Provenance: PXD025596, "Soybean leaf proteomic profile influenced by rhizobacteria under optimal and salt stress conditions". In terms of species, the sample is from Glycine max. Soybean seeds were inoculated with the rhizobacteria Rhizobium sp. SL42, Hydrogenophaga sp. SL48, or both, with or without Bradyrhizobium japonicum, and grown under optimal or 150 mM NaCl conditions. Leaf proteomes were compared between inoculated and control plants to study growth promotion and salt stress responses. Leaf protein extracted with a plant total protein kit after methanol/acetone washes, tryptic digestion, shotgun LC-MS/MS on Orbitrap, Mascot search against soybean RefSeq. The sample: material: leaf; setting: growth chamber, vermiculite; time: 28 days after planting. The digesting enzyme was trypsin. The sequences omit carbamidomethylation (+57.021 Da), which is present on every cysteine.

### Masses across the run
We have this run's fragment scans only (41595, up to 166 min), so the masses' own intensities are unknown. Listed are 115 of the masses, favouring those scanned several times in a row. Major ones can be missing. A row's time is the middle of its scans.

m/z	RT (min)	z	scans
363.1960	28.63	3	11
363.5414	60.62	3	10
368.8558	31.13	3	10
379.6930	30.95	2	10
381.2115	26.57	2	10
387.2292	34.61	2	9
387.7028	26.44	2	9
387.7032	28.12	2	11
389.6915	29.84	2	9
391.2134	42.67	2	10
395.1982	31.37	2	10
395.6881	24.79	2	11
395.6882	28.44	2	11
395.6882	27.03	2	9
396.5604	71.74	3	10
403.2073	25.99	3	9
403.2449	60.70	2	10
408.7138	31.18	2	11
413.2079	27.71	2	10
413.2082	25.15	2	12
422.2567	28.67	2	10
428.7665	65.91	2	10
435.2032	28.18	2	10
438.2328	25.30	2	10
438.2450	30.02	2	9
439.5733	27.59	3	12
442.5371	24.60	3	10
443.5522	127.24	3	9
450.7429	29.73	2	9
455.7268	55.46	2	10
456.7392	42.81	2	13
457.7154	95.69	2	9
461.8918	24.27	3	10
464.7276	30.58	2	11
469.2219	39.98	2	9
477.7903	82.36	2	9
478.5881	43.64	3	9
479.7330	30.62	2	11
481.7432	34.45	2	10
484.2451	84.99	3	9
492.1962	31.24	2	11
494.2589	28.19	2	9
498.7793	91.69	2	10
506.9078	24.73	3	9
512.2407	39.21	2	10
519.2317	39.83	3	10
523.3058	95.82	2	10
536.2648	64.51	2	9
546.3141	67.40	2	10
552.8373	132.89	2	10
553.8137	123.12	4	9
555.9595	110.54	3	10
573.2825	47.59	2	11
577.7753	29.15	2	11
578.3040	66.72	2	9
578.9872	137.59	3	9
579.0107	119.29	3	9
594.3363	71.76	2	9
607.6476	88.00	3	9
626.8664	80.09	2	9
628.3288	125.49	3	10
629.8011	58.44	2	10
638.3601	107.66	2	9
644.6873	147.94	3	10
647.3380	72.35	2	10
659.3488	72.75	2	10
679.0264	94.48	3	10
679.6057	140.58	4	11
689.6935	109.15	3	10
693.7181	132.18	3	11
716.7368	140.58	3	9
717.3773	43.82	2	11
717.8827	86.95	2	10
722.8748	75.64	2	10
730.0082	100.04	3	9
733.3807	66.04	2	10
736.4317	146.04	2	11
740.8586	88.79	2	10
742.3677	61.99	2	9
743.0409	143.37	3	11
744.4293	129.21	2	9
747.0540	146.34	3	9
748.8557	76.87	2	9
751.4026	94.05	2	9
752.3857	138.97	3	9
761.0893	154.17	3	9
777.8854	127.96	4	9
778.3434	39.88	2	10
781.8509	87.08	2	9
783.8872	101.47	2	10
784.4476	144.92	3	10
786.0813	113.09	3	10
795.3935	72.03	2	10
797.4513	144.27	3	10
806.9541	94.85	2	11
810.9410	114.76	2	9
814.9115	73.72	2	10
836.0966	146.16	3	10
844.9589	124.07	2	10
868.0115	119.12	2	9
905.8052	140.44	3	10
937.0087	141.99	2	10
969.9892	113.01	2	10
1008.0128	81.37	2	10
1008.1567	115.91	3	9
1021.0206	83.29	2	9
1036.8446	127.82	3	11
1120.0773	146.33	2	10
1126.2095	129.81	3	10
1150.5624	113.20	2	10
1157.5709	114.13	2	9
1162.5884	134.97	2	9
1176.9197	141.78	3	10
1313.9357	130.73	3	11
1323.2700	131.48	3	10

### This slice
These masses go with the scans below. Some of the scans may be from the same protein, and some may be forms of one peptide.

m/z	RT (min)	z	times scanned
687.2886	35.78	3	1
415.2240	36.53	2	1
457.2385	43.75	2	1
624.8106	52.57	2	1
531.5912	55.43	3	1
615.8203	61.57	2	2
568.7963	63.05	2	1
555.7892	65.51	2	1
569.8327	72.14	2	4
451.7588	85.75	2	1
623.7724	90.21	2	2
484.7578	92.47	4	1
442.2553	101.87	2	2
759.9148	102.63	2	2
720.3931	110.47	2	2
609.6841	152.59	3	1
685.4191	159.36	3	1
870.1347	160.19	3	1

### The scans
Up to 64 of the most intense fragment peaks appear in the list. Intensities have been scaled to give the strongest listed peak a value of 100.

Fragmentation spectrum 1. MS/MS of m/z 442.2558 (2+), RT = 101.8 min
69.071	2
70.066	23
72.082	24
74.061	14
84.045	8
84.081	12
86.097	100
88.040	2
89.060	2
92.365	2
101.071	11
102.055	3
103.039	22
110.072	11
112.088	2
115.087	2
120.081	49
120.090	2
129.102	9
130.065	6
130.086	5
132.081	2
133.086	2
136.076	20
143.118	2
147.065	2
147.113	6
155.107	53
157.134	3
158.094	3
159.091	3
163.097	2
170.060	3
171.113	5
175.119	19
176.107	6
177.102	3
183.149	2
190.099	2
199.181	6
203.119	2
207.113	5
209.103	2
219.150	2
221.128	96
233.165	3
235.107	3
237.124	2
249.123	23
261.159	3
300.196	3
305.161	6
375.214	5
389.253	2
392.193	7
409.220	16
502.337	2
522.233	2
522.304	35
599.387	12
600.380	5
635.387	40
Assigned peaks:
175.119,y1 +R
409.220,y3 +SF
522.304,y4 +I
635.387,y5 +I
249.123,b2 +TF
158.094,y1-NH3
305.161,y2-NH3
392.193,y3-NH3
74.061,a1
221.128,a2
207.113,int(SF-CO)
233.165,int(FI-CO)
235.107,int(SF)
261.159,int(FI)
86.097,imm(L/I)
112.088,imm(R-NH3)
120.081,imm(F)
Matches: {"TFIISFR": "90%"}
From: Alpha-mannosidase (LOC100798150, I1JXQ5)

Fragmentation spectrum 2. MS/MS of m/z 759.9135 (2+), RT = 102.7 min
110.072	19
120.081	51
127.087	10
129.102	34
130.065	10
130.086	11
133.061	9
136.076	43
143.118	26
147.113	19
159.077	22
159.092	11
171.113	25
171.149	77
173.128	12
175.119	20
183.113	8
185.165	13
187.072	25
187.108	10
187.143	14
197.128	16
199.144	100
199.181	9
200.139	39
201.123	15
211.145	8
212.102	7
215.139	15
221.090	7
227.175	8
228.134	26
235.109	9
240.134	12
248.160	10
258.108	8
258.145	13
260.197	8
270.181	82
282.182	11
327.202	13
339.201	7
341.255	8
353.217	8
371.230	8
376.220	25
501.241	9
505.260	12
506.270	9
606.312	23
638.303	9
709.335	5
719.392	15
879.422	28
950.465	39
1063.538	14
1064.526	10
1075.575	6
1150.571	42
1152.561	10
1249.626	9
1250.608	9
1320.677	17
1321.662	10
Assigned peaks:
147.113,y1 +K
248.160,y2 +T
376.220,y4 +GA
505.260,y5 +E
606.312,y6 +T
719.392,y7 +L
879.422,y8 +C
950.465,y9 +A
1063.538,y10 +L
1150.571,y11 +S
1320.677,y13 +AV
199.144,b2 +VV
270.181,b3 +A
129.102,y1-H2O
130.086,y1-NH3
171.149,a2
143.118,int(VA-CO)
159.077,int(EG-CO)
171.113,int(VA)
173.128,int(SL-CO)
183.113,int(SL-H2O)
187.072,int(EG)
187.108,int(VS)
187.143,int(LT-CO)
197.128,int(LT-H2O)
201.123,int(SL)
215.139,int(LT)
240.134,int(AVS-H2O)
258.108,int(EGA)
258.145,int(AVS)
371.230,int(AVSL)
Matches: {"VVAVSLACLTEGATK": "99%"}
From: Alpha-mannosidase (LOC100798150, I1JXQ5)

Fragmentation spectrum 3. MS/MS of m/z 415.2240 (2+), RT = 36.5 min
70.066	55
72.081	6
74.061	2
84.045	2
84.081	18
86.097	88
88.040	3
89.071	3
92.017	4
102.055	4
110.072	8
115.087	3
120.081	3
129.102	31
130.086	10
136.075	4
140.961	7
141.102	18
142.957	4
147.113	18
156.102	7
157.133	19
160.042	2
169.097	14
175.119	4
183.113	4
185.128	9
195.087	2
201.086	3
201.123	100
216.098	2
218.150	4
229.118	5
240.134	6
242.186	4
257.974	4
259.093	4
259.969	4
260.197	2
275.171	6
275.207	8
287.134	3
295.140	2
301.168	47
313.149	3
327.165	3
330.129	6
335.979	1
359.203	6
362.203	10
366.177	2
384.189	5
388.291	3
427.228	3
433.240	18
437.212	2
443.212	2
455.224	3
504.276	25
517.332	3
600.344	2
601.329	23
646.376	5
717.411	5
Assigned peaks:
147.113,y1 +K
218.150,y2 +A
275.171,y3 +G
362.203,y4 +S
433.240,y5 +A
504.276,y6 +A
601.329,y7 +P
301.168,y7++
229.118,b2 +DI
129.102,y1-H2O
130.086,y1-NH3
88.040,a1
201.123,a2
141.102,int(PA-CO)
169.097,int(PA)
216.098,int(ASG)
240.134,int(PAA)
287.134,int(AASG)
327.165,int(PAAS)
384.189,int(PAASG)
455.224,int(PAASGA)
70.066,imm(P)
84.081,imm(K-NH3)
86.097,imm(L/I)
Matches: {"DIPAASGAK": "99%"}
From: Plastidal glycolate/glycerate translocator 1, chloroplastic (LOC100775540, I1MMF4)

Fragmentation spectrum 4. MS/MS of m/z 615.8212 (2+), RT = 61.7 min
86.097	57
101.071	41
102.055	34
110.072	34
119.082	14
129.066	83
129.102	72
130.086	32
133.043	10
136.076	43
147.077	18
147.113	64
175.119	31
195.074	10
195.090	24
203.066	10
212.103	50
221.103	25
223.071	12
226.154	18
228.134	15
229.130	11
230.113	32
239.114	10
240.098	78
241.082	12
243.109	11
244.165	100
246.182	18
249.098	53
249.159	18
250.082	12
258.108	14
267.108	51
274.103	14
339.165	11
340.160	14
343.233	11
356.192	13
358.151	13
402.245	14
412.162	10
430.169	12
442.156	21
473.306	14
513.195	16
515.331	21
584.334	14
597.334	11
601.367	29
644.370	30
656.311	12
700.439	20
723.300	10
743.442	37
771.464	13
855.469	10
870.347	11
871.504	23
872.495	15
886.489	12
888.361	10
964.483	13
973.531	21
Assigned peaks:
147.113,y1 +K
246.182,y2 +V
473.306,y4 +NI
601.367,y5 +Q
700.439,y6 +V
771.464,y7 +A
886.489,y8 +D
973.531,y9 +S
258.108,b2 +EQ
129.102,y1-H2O
130.086,y1-NH3
584.334,y5-NH3
240.098,b2-H2O
241.082,b2-NH3
442.156,b4-H2O
513.195,b5-H2O
102.055,a1
230.113,a2
274.103,int(SDA)
356.192,int(QNI)
86.097,imm(L/I)
101.071,imm(Q)
Matches: {"EQSDAVQNIVK": "99%"}
From: Alpha-mannosidase (LOC100798150, I1JXQ5)
Probably co-isolated: GATQQVEIQVR/2 at m/z 614.83, with b2 129.066, y1 175.119, y3 402.245, y4 515.331, y5 644.370, y6 743.442, y7 871.504

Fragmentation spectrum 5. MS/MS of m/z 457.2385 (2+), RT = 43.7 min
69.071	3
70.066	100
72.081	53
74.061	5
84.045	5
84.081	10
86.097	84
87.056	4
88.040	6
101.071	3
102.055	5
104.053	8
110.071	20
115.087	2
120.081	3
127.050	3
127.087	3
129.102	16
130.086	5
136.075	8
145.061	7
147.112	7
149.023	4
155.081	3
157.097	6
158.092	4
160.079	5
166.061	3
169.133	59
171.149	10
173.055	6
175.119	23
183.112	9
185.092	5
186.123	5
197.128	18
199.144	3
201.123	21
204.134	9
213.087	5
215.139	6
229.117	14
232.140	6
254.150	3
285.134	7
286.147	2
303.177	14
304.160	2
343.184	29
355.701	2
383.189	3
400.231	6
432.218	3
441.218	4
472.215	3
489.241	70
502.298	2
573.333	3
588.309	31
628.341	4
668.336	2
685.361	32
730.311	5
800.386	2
Assigned peaks:
175.119,y1 +R
303.177,y3 +GA
432.218,y4 +E
489.241,y5 +G
588.309,y6 +V
685.361,y7 +P
343.184,y7++
800.386,y8 +D
229.117,b2 +ID
158.092,y1-NH3
286.147,y3-NH3
472.215,y5-NH3
201.123,a2
129.102,int(VG-CO)
157.097,int(VG)
169.133,int(PV-CO)
185.092,int(DP-CO)
197.128,int(PV)
213.087,int(DP)
254.150,int(PVG)
383.189,int(PVGE)
70.066,imm(P)
72.081,imm(V)
84.045,imm(E-H2O)
86.097,imm(L/I)
88.040,imm(D)
102.055,imm(E)
Matches: {"IDPVGEGAR": "99%"}
From: Alpha-mannosidase (LOC100798150, I1JXQ5)

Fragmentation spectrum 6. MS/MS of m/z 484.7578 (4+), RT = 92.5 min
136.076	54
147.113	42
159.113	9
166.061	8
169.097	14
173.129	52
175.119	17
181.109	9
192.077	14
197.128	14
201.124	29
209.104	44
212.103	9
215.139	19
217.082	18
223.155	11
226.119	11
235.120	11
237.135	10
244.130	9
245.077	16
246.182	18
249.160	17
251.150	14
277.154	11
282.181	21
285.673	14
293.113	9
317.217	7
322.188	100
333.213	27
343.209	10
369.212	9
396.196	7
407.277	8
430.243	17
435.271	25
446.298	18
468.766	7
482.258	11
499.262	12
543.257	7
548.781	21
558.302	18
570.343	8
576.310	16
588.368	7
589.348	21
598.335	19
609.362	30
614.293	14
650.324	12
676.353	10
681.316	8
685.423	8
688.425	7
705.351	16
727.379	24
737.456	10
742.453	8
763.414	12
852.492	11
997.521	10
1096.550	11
Assigned peaks:
147.113,y1 +K
246.182,y2 +V
333.213,y3 +S
446.298,y4 +L
609.362,y5 +Y
737.456,y6 +K
852.492,y7 +D
1096.550,y9 +DE
548.781,y9++
322.188,b3 +LAH
435.271,b4 +L
598.335,b5 +Y
727.379,b6 +E
215.139,y4-NH3++
482.258,y8-H2O++
407.277,a4
570.343,a5
173.129,int(LS-CO)
181.109,int(AH-CO)
201.124,int(LS)
209.104,int(AH)
217.082,int(DE-CO)
223.155,int(HL-CO)
244.130,int(DK)
245.077,int(DE)
249.160,int(LY-CO)
251.150,int(HL)
277.154,int(LY)
293.113,int(YE)
543.257,int(HLYE)
136.076,imm(Y)
Matches: {"LAHLYEIDEDKYLSVK": "99%"}
From: Alpha-mannosidase (LOC100798150, I1JXQ5)

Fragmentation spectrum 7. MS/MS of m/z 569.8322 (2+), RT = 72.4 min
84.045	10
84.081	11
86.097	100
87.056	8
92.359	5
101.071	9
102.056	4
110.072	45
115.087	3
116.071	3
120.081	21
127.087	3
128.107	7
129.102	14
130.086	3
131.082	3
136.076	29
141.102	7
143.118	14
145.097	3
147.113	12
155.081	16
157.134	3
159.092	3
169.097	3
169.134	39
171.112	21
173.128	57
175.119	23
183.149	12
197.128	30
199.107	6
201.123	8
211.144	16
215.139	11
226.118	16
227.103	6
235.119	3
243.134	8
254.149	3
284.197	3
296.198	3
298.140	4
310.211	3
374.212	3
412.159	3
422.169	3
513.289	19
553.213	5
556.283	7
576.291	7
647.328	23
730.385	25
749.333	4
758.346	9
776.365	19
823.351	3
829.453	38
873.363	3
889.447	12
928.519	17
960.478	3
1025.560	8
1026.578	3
Assigned peaks:
175.119,y1 +R
730.385,y6
829.453,y7 +V
928.519,y8 +V
513.289,y9++ +P
211.144,b2 +IP
310.211,b3 +V
183.149,a2
296.198,int(PVV)
84.045,imm(E-H2O)
86.097,imm(L/I)
87.056,imm(N)
102.056,imm(E)
Matches: {"IPVVNENVVR": "99%"}
From: Alpha-mannosidase (LOC100798150, I1JXQ5)

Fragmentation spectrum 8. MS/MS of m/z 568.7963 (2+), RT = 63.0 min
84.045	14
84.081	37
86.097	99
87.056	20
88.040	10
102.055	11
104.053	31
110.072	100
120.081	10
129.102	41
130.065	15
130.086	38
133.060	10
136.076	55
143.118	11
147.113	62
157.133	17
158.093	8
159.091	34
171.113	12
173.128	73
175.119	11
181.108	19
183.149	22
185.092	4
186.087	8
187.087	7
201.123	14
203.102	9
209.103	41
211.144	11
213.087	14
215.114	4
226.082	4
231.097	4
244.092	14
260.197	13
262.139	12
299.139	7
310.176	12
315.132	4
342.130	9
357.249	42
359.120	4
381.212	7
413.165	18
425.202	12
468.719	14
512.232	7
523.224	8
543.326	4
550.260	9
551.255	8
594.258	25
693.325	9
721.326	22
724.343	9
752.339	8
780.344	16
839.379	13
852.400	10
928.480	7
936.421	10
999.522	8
Assigned peaks:
147.113,y1 +K
260.197,y2 +I
357.249,y3 +P
543.326,y4 +W
928.480,y8
999.522,y9 +A
209.103,b2 +HA
523.224,b5 +ANE
594.258,b6 +A
780.344,b7 +W
129.102,y1-H2O
130.086,y1-NH3
181.108,a2
158.093,int(AN-CO)
183.149,int(PI-CO)
186.087,int(AN)
211.144,int(PI)
226.082,int(NE-H2O)
244.092,int(NE)
84.045,imm(E-H2O)
84.081,imm(K-NH3)
86.097,imm(L/I)
87.056,imm(N)
102.055,imm(E)
110.072,imm(H)
159.091,imm(W)
Matches: {"HAANEAWPIK": "99%"}
From: Alpha-mannosidase (LOC100798150, I1JXQ5)

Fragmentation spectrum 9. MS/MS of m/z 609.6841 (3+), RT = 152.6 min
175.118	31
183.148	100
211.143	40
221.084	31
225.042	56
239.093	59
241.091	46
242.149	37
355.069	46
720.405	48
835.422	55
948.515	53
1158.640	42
Assigned peaks:
175.118,y1 +R
720.405,y6
835.422,y7 +D
948.515,y8 +L
1158.640,y10 +PI
242.149,b2 +IQ
183.148,int(PI-CO)
211.143,int(PI)
Matches: {"IQSQLVPILDDFLGLR": "90%"}
From: Alpha-mannosidase (LOC100798150, I1JXQ5)

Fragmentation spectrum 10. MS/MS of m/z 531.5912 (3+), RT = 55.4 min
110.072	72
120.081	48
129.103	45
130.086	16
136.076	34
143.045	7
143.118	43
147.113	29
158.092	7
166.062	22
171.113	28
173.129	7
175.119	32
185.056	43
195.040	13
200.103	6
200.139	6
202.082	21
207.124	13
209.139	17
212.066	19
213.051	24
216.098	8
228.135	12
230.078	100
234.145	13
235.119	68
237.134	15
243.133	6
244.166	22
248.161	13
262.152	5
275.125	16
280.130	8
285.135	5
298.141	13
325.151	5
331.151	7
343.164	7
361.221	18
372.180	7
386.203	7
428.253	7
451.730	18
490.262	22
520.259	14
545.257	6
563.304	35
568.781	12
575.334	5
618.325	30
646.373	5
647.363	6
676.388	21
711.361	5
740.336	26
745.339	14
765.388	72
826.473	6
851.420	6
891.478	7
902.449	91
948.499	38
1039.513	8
Assigned peaks:
175.119,y1 +R
262.152,y2 +S
361.221,y3 +V
490.262,y4 +E
618.325,y5 +Q
765.388,y6 +F
902.449,y7 +H
451.730,y7++
1039.513,y8 +H
520.259,y8++
568.781,y9++ +P
230.078,b2 +DN
343.164,b3 +L
158.092,y1-NH3
212.066,b2-H2O
213.051,b2-NH3
325.151,b3-H2O
202.082,a2
200.139,int(NL-CO)
207.124,int(PH-CO)
228.135,int(NL)
235.119,int(PH)
275.125,int(HH)
285.135,int(HF)
372.180,int(PHH)
110.072,imm(H)
120.081,imm(F)
Matches: {"DNLNPHHFQEVSR": "99%"}
From: Beta-ureidopropionase (LOC100792563, I1KL55)

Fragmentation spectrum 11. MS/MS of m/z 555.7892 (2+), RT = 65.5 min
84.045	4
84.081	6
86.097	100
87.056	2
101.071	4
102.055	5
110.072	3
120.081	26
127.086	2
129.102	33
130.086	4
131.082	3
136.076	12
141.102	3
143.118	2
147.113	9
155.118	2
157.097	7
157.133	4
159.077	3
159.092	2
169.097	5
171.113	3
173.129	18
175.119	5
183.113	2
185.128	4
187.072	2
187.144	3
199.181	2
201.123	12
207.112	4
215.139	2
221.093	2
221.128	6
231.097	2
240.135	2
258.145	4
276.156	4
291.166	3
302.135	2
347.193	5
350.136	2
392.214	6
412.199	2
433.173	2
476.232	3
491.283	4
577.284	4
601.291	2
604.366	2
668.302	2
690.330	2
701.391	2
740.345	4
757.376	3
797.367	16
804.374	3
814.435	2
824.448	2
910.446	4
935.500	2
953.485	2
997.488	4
Assigned peaks:
147.113,y1 +K
276.156,y2 +E
347.193,y3 +A
476.232,y4 +E
577.284,y5 +T
740.345,y6 +Y
797.367,y7 +G
910.446,y8 +I
997.488,y9 +S
201.123,b2 +LS
129.102,y1-H2O
130.086,y1-NH3
258.145,y2-H2O
183.113,b2-H2O
173.129,a2
143.118,int(IG-CO)
171.113,int(IG)
221.093,int(GY)
231.097,int(TE)
302.135,int(TEA)
84.045,imm(E-H2O)
84.081,imm(K-NH3)
86.097,imm(L/I)
102.055,imm(E)
136.076,imm(Y)
Matches: {"LSIGYTEAEK": "99%"}
From: Alpha-mannosidase (LOC100798150, I1JXQ5)

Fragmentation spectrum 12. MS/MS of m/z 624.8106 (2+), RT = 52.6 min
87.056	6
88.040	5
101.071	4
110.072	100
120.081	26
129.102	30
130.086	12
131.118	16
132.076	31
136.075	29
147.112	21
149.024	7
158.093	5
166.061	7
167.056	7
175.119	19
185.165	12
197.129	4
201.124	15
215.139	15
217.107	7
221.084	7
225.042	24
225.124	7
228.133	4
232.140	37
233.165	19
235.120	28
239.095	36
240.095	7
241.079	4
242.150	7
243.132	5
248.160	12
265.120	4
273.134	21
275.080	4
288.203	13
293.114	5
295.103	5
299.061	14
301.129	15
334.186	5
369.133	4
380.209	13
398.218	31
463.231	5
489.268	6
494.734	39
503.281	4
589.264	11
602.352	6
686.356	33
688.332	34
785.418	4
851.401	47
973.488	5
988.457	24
Assigned peaks:
175.119,y1 +R
232.140,y2 +G
589.264,y5 +NQD
688.332,y6 +V
851.401,y7 +Y
988.457,y8 +H
494.734,y8++
398.218,b3 +FIH
158.093,y1-NH3
380.209,b3-H2O
233.165,a2
273.134,int(HY-CO)
301.129,int(HY)
87.056,imm(N)
88.040,imm(D)
101.071,imm(Q)
110.072,imm(H)
120.081,imm(F)
136.075,imm(Y)
Matches: {"FIHYVNQDGR": "99%"}
From: Alpha-mannosidase (LOC100798150, I1JXQ5)

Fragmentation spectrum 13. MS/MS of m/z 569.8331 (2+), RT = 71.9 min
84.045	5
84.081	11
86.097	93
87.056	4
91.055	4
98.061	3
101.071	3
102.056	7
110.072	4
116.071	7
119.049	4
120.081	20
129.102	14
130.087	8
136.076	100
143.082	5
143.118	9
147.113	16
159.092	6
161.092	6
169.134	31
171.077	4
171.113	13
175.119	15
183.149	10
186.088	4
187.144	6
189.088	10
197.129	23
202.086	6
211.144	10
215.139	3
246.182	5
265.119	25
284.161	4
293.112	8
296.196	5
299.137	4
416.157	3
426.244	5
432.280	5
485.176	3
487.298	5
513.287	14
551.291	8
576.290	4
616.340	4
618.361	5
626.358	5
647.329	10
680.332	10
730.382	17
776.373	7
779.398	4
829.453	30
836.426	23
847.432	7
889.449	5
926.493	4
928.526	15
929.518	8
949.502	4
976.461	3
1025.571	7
The same precursor as scan 7. The peaks in common include scan 7's b2, y1, y6, y7, y8 and y9++.
Assigned peaks:
175.119,y1 +R
487.298,y4 +NVV
616.340,y5 +E
730.382,y6 +N
829.453,y7 +V
928.526,y8 +V
1025.571,y9 +P
513.287,y9++
211.144,b2 +IP
183.149,a2
296.196,int(PVV)
84.045,imm(E-H2O)
86.097,imm(L/I)
87.056,imm(N)
102.056,imm(E)
Matches: {"IPVVNENVVR": "99%"}
From: Alpha-mannosidase (LOC100798150, I1JXQ5)

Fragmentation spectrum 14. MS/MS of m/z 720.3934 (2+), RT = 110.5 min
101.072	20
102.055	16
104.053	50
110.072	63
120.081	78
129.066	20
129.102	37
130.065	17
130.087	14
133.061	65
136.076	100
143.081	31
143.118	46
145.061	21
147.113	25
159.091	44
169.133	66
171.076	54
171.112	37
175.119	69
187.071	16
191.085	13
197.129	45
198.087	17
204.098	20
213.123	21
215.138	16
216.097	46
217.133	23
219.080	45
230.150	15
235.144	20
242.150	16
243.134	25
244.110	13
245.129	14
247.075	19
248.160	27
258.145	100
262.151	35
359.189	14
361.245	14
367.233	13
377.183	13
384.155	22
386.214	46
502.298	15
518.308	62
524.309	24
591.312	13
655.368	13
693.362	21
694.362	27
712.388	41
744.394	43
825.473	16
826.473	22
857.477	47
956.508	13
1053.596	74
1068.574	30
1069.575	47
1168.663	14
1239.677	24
Assigned peaks:
147.113,y1 +K
248.160,y2 +T
361.245,y3 +L
524.309,y4 +Y
744.394,y6 +GY
857.477,y7 +L
1053.596,y9 +PV
145.061,b2 +SG
258.145,b3 +L
129.102,y1-H2O
130.087,y1-NH3
230.150,a3
367.233,int(PVLG)
384.155,int(GYY)
693.362,int(PVLGYY)
102.055,imm(E)
136.076,imm(Y)
Matches: {"SGLEPVLGYYLTK": "99%"}
From: Plastidal glycolate/glycerate translocator 1, chloroplastic (LOC100775540, I1MMF4)
Probably co-isolated: AGSMDNGDGIAVGWLGHPVFR/3 at m/z 719.35, with b2 129.066, y1 175.119, b3 216.097, y4 518.308, y5 655.368, y6 712.388, y7 825.473, y9 1068.574

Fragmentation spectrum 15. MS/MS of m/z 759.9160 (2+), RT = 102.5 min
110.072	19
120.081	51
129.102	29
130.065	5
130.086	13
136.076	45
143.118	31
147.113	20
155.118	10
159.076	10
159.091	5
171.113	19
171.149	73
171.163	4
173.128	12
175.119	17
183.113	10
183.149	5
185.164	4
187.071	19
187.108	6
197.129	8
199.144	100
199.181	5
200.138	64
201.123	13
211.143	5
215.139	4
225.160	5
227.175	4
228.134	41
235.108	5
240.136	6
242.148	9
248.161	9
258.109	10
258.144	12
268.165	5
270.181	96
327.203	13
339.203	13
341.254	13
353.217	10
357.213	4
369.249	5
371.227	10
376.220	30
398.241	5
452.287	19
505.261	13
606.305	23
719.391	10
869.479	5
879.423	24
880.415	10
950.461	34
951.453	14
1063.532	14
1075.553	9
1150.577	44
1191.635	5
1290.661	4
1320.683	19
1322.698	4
Same precursor as scan 2 and at about the same time. The peaks in common include that scan's y4, y5, y6, y7, y8, y9, y11 and y13.
Assigned peaks:
147.113,y1 +K
248.161,y2 +T
376.220,y4 +GA
505.261,y5 +E
606.305,y6 +T
719.391,y7 +L
879.423,y8 +C
950.461,y9 +A
1150.577,y11 +SL
1320.683,y13 +AV
199.144,b2 +VV
270.181,b3 +A
369.249,b4 +V
129.102,y1-H2O
130.086,y1-NH3
171.149,a2
341.254,a4
143.118,int(VA-CO)
159.076,int(EG-CO)
171.113,int(VA)
173.128,int(SL-CO)
183.113,int(SL-H2O)
187.071,int(EG)
187.108,int(VS)
197.129,int(LT-H2O)
201.123,int(SL)
215.139,int(LT)
240.136,int(AVS-H2O)
258.109,int(EGA)
258.144,int(AVS)
357.213,int(VAVS)
371.227,int(AVSL)
Matches: {"VVAVSLACLTEGATK": "99%"}
From: Alpha-mannosidase (LOC100798150, I1JXQ5)

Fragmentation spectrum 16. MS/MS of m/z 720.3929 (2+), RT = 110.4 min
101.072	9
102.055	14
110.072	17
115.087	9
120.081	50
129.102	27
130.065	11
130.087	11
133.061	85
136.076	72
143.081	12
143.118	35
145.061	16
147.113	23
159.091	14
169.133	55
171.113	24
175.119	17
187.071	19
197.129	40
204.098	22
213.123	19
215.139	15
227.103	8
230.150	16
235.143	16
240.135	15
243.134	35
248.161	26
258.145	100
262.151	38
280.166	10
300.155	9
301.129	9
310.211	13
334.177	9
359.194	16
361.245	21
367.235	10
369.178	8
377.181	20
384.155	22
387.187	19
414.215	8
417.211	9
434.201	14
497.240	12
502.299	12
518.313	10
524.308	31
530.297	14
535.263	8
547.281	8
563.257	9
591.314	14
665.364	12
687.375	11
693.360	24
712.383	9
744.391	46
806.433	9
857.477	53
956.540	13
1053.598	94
Same precursor as scan 14 and at about the same time. The peaks in common include that scan's b3, y1, y2, y3, y4, y6, y7 and y9.
Assigned peaks:
147.113,y1 +K
248.161,y2 +T
361.245,y3 +L
524.308,y4 +Y
687.375,y5 +Y
744.391,y6 +G
857.477,y7 +L
956.540,y8 +V
1053.598,y9 +P
145.061,b2 +SG
258.145,b3 +L
387.187,b4 +E
129.102,y1-H2O
130.087,y1-NH3
240.135,b3-H2O
369.178,b4-H2O
230.150,a3
359.194,a4
300.155,int(GLE)
310.211,int(PVL)
334.177,int(LGY)
367.235,int(PVLG)
384.155,int(GYY)
497.240,int(LGYY)
530.297,int(PVLGY)
693.360,int(PVLGYY)
102.055,imm(E)
136.076,imm(Y)
Matches: {"SGLEPVLGYYLTK": "99%"}
From: Plastidal glycolate/glycerate translocator 1, chloroplastic (LOC100775540, I1MMF4)

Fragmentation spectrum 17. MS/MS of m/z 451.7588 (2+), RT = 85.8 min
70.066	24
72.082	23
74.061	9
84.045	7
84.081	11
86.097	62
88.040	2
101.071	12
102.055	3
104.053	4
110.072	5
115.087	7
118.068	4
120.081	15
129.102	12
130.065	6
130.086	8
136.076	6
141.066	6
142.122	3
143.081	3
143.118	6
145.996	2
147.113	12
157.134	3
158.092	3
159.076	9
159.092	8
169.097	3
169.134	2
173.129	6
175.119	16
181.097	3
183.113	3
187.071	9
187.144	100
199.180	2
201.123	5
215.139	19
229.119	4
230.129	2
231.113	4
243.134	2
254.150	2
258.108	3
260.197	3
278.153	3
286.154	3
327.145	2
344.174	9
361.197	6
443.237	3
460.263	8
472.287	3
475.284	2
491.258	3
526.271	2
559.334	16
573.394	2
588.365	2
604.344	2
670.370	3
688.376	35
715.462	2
Assigned peaks:
175.119,y1 +R
361.197,y2 +W
460.263,y3 +V
559.334,y4 +V
688.376,y5 +E
215.139,b2 +TL
158.092,y1-NH3
344.174,y2-NH3
670.370,y5-H2O
74.061,a1
187.144,a2
201.123,int(EV-CO)
229.119,int(EV)
243.134,int(LE)
286.154,int(VW)
72.082,imm(V)
84.045,imm(E-H2O)
86.097,imm(L/I)
102.055,imm(E)
159.092,imm(W)
Matches: {"TLEVVWR": "99%"}
From: Alpha-mannosidase (LOC100798150, I1JXQ5)

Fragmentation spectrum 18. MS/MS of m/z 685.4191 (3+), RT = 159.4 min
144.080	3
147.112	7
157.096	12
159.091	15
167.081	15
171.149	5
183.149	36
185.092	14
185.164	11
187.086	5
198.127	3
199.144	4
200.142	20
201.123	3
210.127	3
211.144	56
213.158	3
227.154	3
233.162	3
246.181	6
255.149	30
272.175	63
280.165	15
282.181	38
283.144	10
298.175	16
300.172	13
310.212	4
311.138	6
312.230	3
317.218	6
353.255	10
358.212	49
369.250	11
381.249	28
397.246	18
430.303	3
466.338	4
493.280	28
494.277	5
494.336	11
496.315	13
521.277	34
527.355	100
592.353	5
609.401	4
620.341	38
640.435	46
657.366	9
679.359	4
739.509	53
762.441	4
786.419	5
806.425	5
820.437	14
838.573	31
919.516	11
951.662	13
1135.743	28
Assigned peaks:
147.112,y1 +K
246.181,y2 +V
317.218,y3 +A
430.303,y4 +L
527.355,y5 +P
640.435,y6 +L
739.509,y7 +V
838.573,y8 +V
951.662,y9 +L
1135.743,y11 +PS
300.172,b2 +WL
657.366,b5 +PLF
820.437,b6 +Y
919.516,b7 +V
609.401,y12-NH3++
272.175,a2
157.096,int(PS-CO)
167.081,int(PS-H2O)
171.149,int(VV-CO)
183.149,int(LP-CO)
185.092,int(PS)
185.164,int(LV-CO)
199.144,int(VV)
201.123,int(SL)
211.144,int(LP)
213.158,int(LV)
280.165,int(PSL-H2O)
282.181,int(PLA)
283.144,int(FY-CO)
298.175,int(PSL)
310.212,int(VLP)
311.138,int(FY)
312.230,int(LVV)
358.212,int(PLF)
381.249,int(PLAV)
397.246,int(VPSL)
496.315,int(PSLVV)
521.277,int(PLFY)
620.341,int(PLFYV)
159.091,imm(W)
Matches: {"WLPLFYVPSLVVLPLAVK": "99%"}
From: Plastidal glycolate/glycerate translocator 1, chloroplastic (LOC100775540, I1MMF4)

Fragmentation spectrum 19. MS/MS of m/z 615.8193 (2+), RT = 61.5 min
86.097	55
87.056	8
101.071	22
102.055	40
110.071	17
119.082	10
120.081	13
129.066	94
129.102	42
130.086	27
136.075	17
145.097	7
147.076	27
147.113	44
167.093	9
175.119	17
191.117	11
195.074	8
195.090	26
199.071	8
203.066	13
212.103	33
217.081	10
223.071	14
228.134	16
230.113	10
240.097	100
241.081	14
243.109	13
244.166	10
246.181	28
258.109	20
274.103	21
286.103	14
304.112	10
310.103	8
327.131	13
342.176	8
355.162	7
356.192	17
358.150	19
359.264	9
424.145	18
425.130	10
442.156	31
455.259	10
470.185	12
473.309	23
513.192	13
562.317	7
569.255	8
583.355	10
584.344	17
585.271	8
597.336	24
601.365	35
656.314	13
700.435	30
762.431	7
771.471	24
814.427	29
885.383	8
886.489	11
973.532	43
The same precursor as scan 4 and at about the same time. The peaks in common include scan 4's y1, y2, y4, y5, y6, y7, y8 and y9.
Assigned peaks:
147.113,y1 +K
246.181,y2 +V
359.264,y3 +I
473.309,y4 +N
601.365,y5 +Q
700.435,y6 +V
771.471,y7 +A
886.489,y8 +D
973.532,y9 +S
258.109,b2 +EQ
129.102,y1-H2O
130.086,y1-NH3
584.344,y5-NH3
240.097,b2-H2O
241.081,b2-NH3
327.131,b3-H2O
442.156,b4-H2O
513.192,b5-H2O
102.055,a1
230.113,a2
203.066,int(SD)
228.134,int(VQ)
243.109,int(QN)
274.103,int(SDA)
342.176,int(VQN)
356.192,int(QNI)
455.259,int(VQNI)
86.097,imm(L/I)
87.056,imm(N)
101.071,imm(Q)
Matches: {"EQSDAVQNIVK": "99%"}
From: Alpha-mannosidase (LOC100798150, I1JXQ5)

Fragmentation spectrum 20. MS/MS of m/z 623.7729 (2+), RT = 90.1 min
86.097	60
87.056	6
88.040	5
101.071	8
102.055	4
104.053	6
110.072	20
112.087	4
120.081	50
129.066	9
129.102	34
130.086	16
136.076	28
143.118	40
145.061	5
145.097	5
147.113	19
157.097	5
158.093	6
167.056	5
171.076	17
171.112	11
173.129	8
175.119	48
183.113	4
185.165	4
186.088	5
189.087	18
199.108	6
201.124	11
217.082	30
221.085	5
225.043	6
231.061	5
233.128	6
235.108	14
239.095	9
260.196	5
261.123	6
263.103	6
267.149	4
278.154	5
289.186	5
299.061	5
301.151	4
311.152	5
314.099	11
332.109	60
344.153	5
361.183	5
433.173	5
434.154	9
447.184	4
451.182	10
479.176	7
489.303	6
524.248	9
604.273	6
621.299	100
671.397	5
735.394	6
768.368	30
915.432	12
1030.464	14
Assigned peaks:
175.119,y1 +R
361.183,y3 +AD
524.248,y4 +Y
621.299,y5 +P
311.152,y5++
768.368,y6 +F
915.432,y7 +F
1030.464,y8 +D
217.082,b2 +TD
332.109,b3 +D
479.176,b4 +F
158.093,y1-NH3
344.153,y3-NH3
604.273,y5-NH3
314.099,b3-H2O
189.087,a2
451.182,a4
231.061,int(DD)
233.128,int(PY-CO)
235.108,int(YA)
261.123,int(PY)
263.103,int(DF)
447.184,int(PYAD)
88.040,imm(D)
112.087,imm(R-NH3)
120.081,imm(F)
136.076,imm(Y)
Matches: {"TDDFFPYADR": "99%"}
From: Alpha-mannosidase (LOC100798150, I1JXQ5)

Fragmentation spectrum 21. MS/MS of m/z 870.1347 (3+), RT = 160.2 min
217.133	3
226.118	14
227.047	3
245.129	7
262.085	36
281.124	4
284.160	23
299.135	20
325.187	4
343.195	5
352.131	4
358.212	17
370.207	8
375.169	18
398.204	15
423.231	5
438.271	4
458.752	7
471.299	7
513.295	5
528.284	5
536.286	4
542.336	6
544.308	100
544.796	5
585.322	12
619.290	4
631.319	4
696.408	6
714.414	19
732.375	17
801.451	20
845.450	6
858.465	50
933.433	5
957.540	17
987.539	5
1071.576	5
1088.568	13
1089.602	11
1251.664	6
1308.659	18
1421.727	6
Assigned peaks:
544.308,y5
714.414,y7 +GL
801.451,y8 +S
858.465,y9 +G
957.540,y10 +V
544.796,y11++ +M
1251.664,y12 +Y
1308.659,y13 +G
1421.727,y14 +L
262.085,b2 +TC
375.169,b3 +L
619.290,b5 +PF
732.375,b6 +L
845.450,b7 +L
987.539,b9 +AA
1088.568,b10 +T
343.195,y3-NH3
696.408,y7-H2O
536.286,y11-NH3++
217.133,int(PF-CO)
245.129,int(PF)
281.124,int(PSN-H2O)
299.135,int(PSN)
352.131,int(GYM)
358.212,int(LPF)
398.204,int(PSNV)
471.299,int(LPFL)
542.336,int(PFLLA)
Matches: {"TCLPFLLAATVLGYMVGSGLPSNVK": "99%"}
From: Plastidal glycolate/glycerate translocator 1, chloroplastic (LOC100775540, I1MMF4)

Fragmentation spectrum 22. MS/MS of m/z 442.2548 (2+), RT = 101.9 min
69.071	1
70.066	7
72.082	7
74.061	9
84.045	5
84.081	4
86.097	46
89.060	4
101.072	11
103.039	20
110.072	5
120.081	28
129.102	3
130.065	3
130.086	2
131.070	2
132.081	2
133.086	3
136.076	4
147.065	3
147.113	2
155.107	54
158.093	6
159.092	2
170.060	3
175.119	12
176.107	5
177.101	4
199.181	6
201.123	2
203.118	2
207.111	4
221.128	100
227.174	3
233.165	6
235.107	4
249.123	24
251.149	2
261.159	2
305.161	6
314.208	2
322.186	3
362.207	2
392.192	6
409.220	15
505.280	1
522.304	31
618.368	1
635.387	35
Same precursor as scan 1 and at about the same time. Shared peaks include scan 1's b2, y1, y3, y4 and y5.
Assigned peaks:
175.119,y1 +R
322.186,y2 +F
409.220,y3 +S
522.304,y4 +I
635.387,y5 +I
249.123,b2 +TF
362.207,b3 +I
158.093,y1-NH3
305.161,y2-NH3
392.192,y3-NH3
505.280,y4-NH3
74.061,a1
221.128,a2
199.181,int(II-CO)
201.123,int(IS)
207.111,int(SF-CO)
227.174,int(II)
233.165,int(FI-CO)
235.107,int(SF)
261.159,int(FI)
314.208,int(IIS)
86.097,imm(L/I)
120.081,imm(F)
Matches: {"TFIISFR": "99%"}
From: Alpha-mannosidase (LOC100798150, I1JXQ5)

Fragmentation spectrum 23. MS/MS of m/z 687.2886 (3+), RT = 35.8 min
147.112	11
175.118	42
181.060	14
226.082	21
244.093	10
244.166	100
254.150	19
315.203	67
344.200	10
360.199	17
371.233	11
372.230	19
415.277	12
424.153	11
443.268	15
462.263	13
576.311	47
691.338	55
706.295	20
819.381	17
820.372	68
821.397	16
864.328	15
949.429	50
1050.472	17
Assigned peaks:
175.118,y1 +R
462.263,y4 +SSI
576.311,y5 +N
691.338,y6 +D
820.372,y7 +E
949.429,y8 +E
1050.472,y9 +T
244.093,b2 +EN
226.082,b2-H2O
864.328,b8-H2O
Matches: {"ENQSGHDNQTEEDNSSIR": "90%"}
From: AB hydrolase-1 domain-containing protein (LOC100816311, I1KB51)

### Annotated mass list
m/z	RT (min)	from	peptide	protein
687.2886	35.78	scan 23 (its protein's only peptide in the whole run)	ENQSGHDNQTEEDNSSIR	AB hydrolase-1 domain-containing protein (I1KB51) (rests on one peptide)
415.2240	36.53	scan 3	DIPAASGAK	Plastidal glycolate/glycerate translocator 1, chloroplastic (I1MMF4)
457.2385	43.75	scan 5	IDPVGEGAR	Alpha-mannosidase (I1JXQ5)
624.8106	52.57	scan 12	FIHYVNQDGR	Alpha-mannosidase (I1JXQ5)
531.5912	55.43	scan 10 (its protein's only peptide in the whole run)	DNLNPHHFQEVSR	Beta-ureidopropionase (I1KL55) (rests on one peptide)
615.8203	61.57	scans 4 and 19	EQSDAVQNIVK	Alpha-mannosidase (I1JXQ5)
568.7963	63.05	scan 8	HAANEAWPIK	Alpha-mannosidase (I1JXQ5)
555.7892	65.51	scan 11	LSIGYTEAEK	Alpha-mannosidase (I1JXQ5)
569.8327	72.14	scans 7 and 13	IPVVNENVVR	Alpha-mannosidase (I1JXQ5)
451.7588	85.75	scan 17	TLEVVWR	Alpha-mannosidase (I1JXQ5)
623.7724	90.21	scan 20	TDDFFPYADR	Alpha-mannosidase (I1JXQ5)
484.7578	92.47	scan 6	LAHLYEIDEDKYLSVK	Alpha-mannosidase (I1JXQ5)
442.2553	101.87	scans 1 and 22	TFIISFR	Alpha-mannosidase (I1JXQ5)
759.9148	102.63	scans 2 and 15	VVAVSLACLTEGATK	Alpha-mannosidase (I1JXQ5)
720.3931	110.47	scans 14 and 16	SGLEPVLGYYLTK	Plastidal glycolate/glycerate translocator 1, chloroplastic (I1MMF4)
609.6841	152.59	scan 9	IQSQLVPILDDFLGLR	Alpha-mannosidase (I1JXQ5)
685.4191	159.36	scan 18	WLPLFYVPSLVVLPLAVK	Plastidal glycolate/glycerate translocator 1, chloroplastic (I1MMF4)
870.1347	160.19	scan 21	TCLPFLLAATVLGYMVGSGLPSNVK	Plastidal glycolate/glycerate translocator 1, chloroplastic (I1MMF4)

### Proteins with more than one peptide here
- Scans 1, 2, 4, 5, 6, 7, 8, 9, 11, 12, 13, 15, 17, 19, 20 and 22: 12 peptides of Alpha-mannosidase (LOC100798150, I1JXQ5). These scans cover residues 107-117, 210-216, 310-319, 335-354, 431-455, 507-516, 523-538, 848-856, 918-933 and 1004-1010 of its 1011 residues.
- Scans 3, 14, 16, 18 and 21: 4 peptides of Plastidal glycolate/glycerate translocator 1, chloroplastic (LOC100775540, I1MMF4). These scans cover residues 163-189, 264-288 and 314-326 of its 509 residues.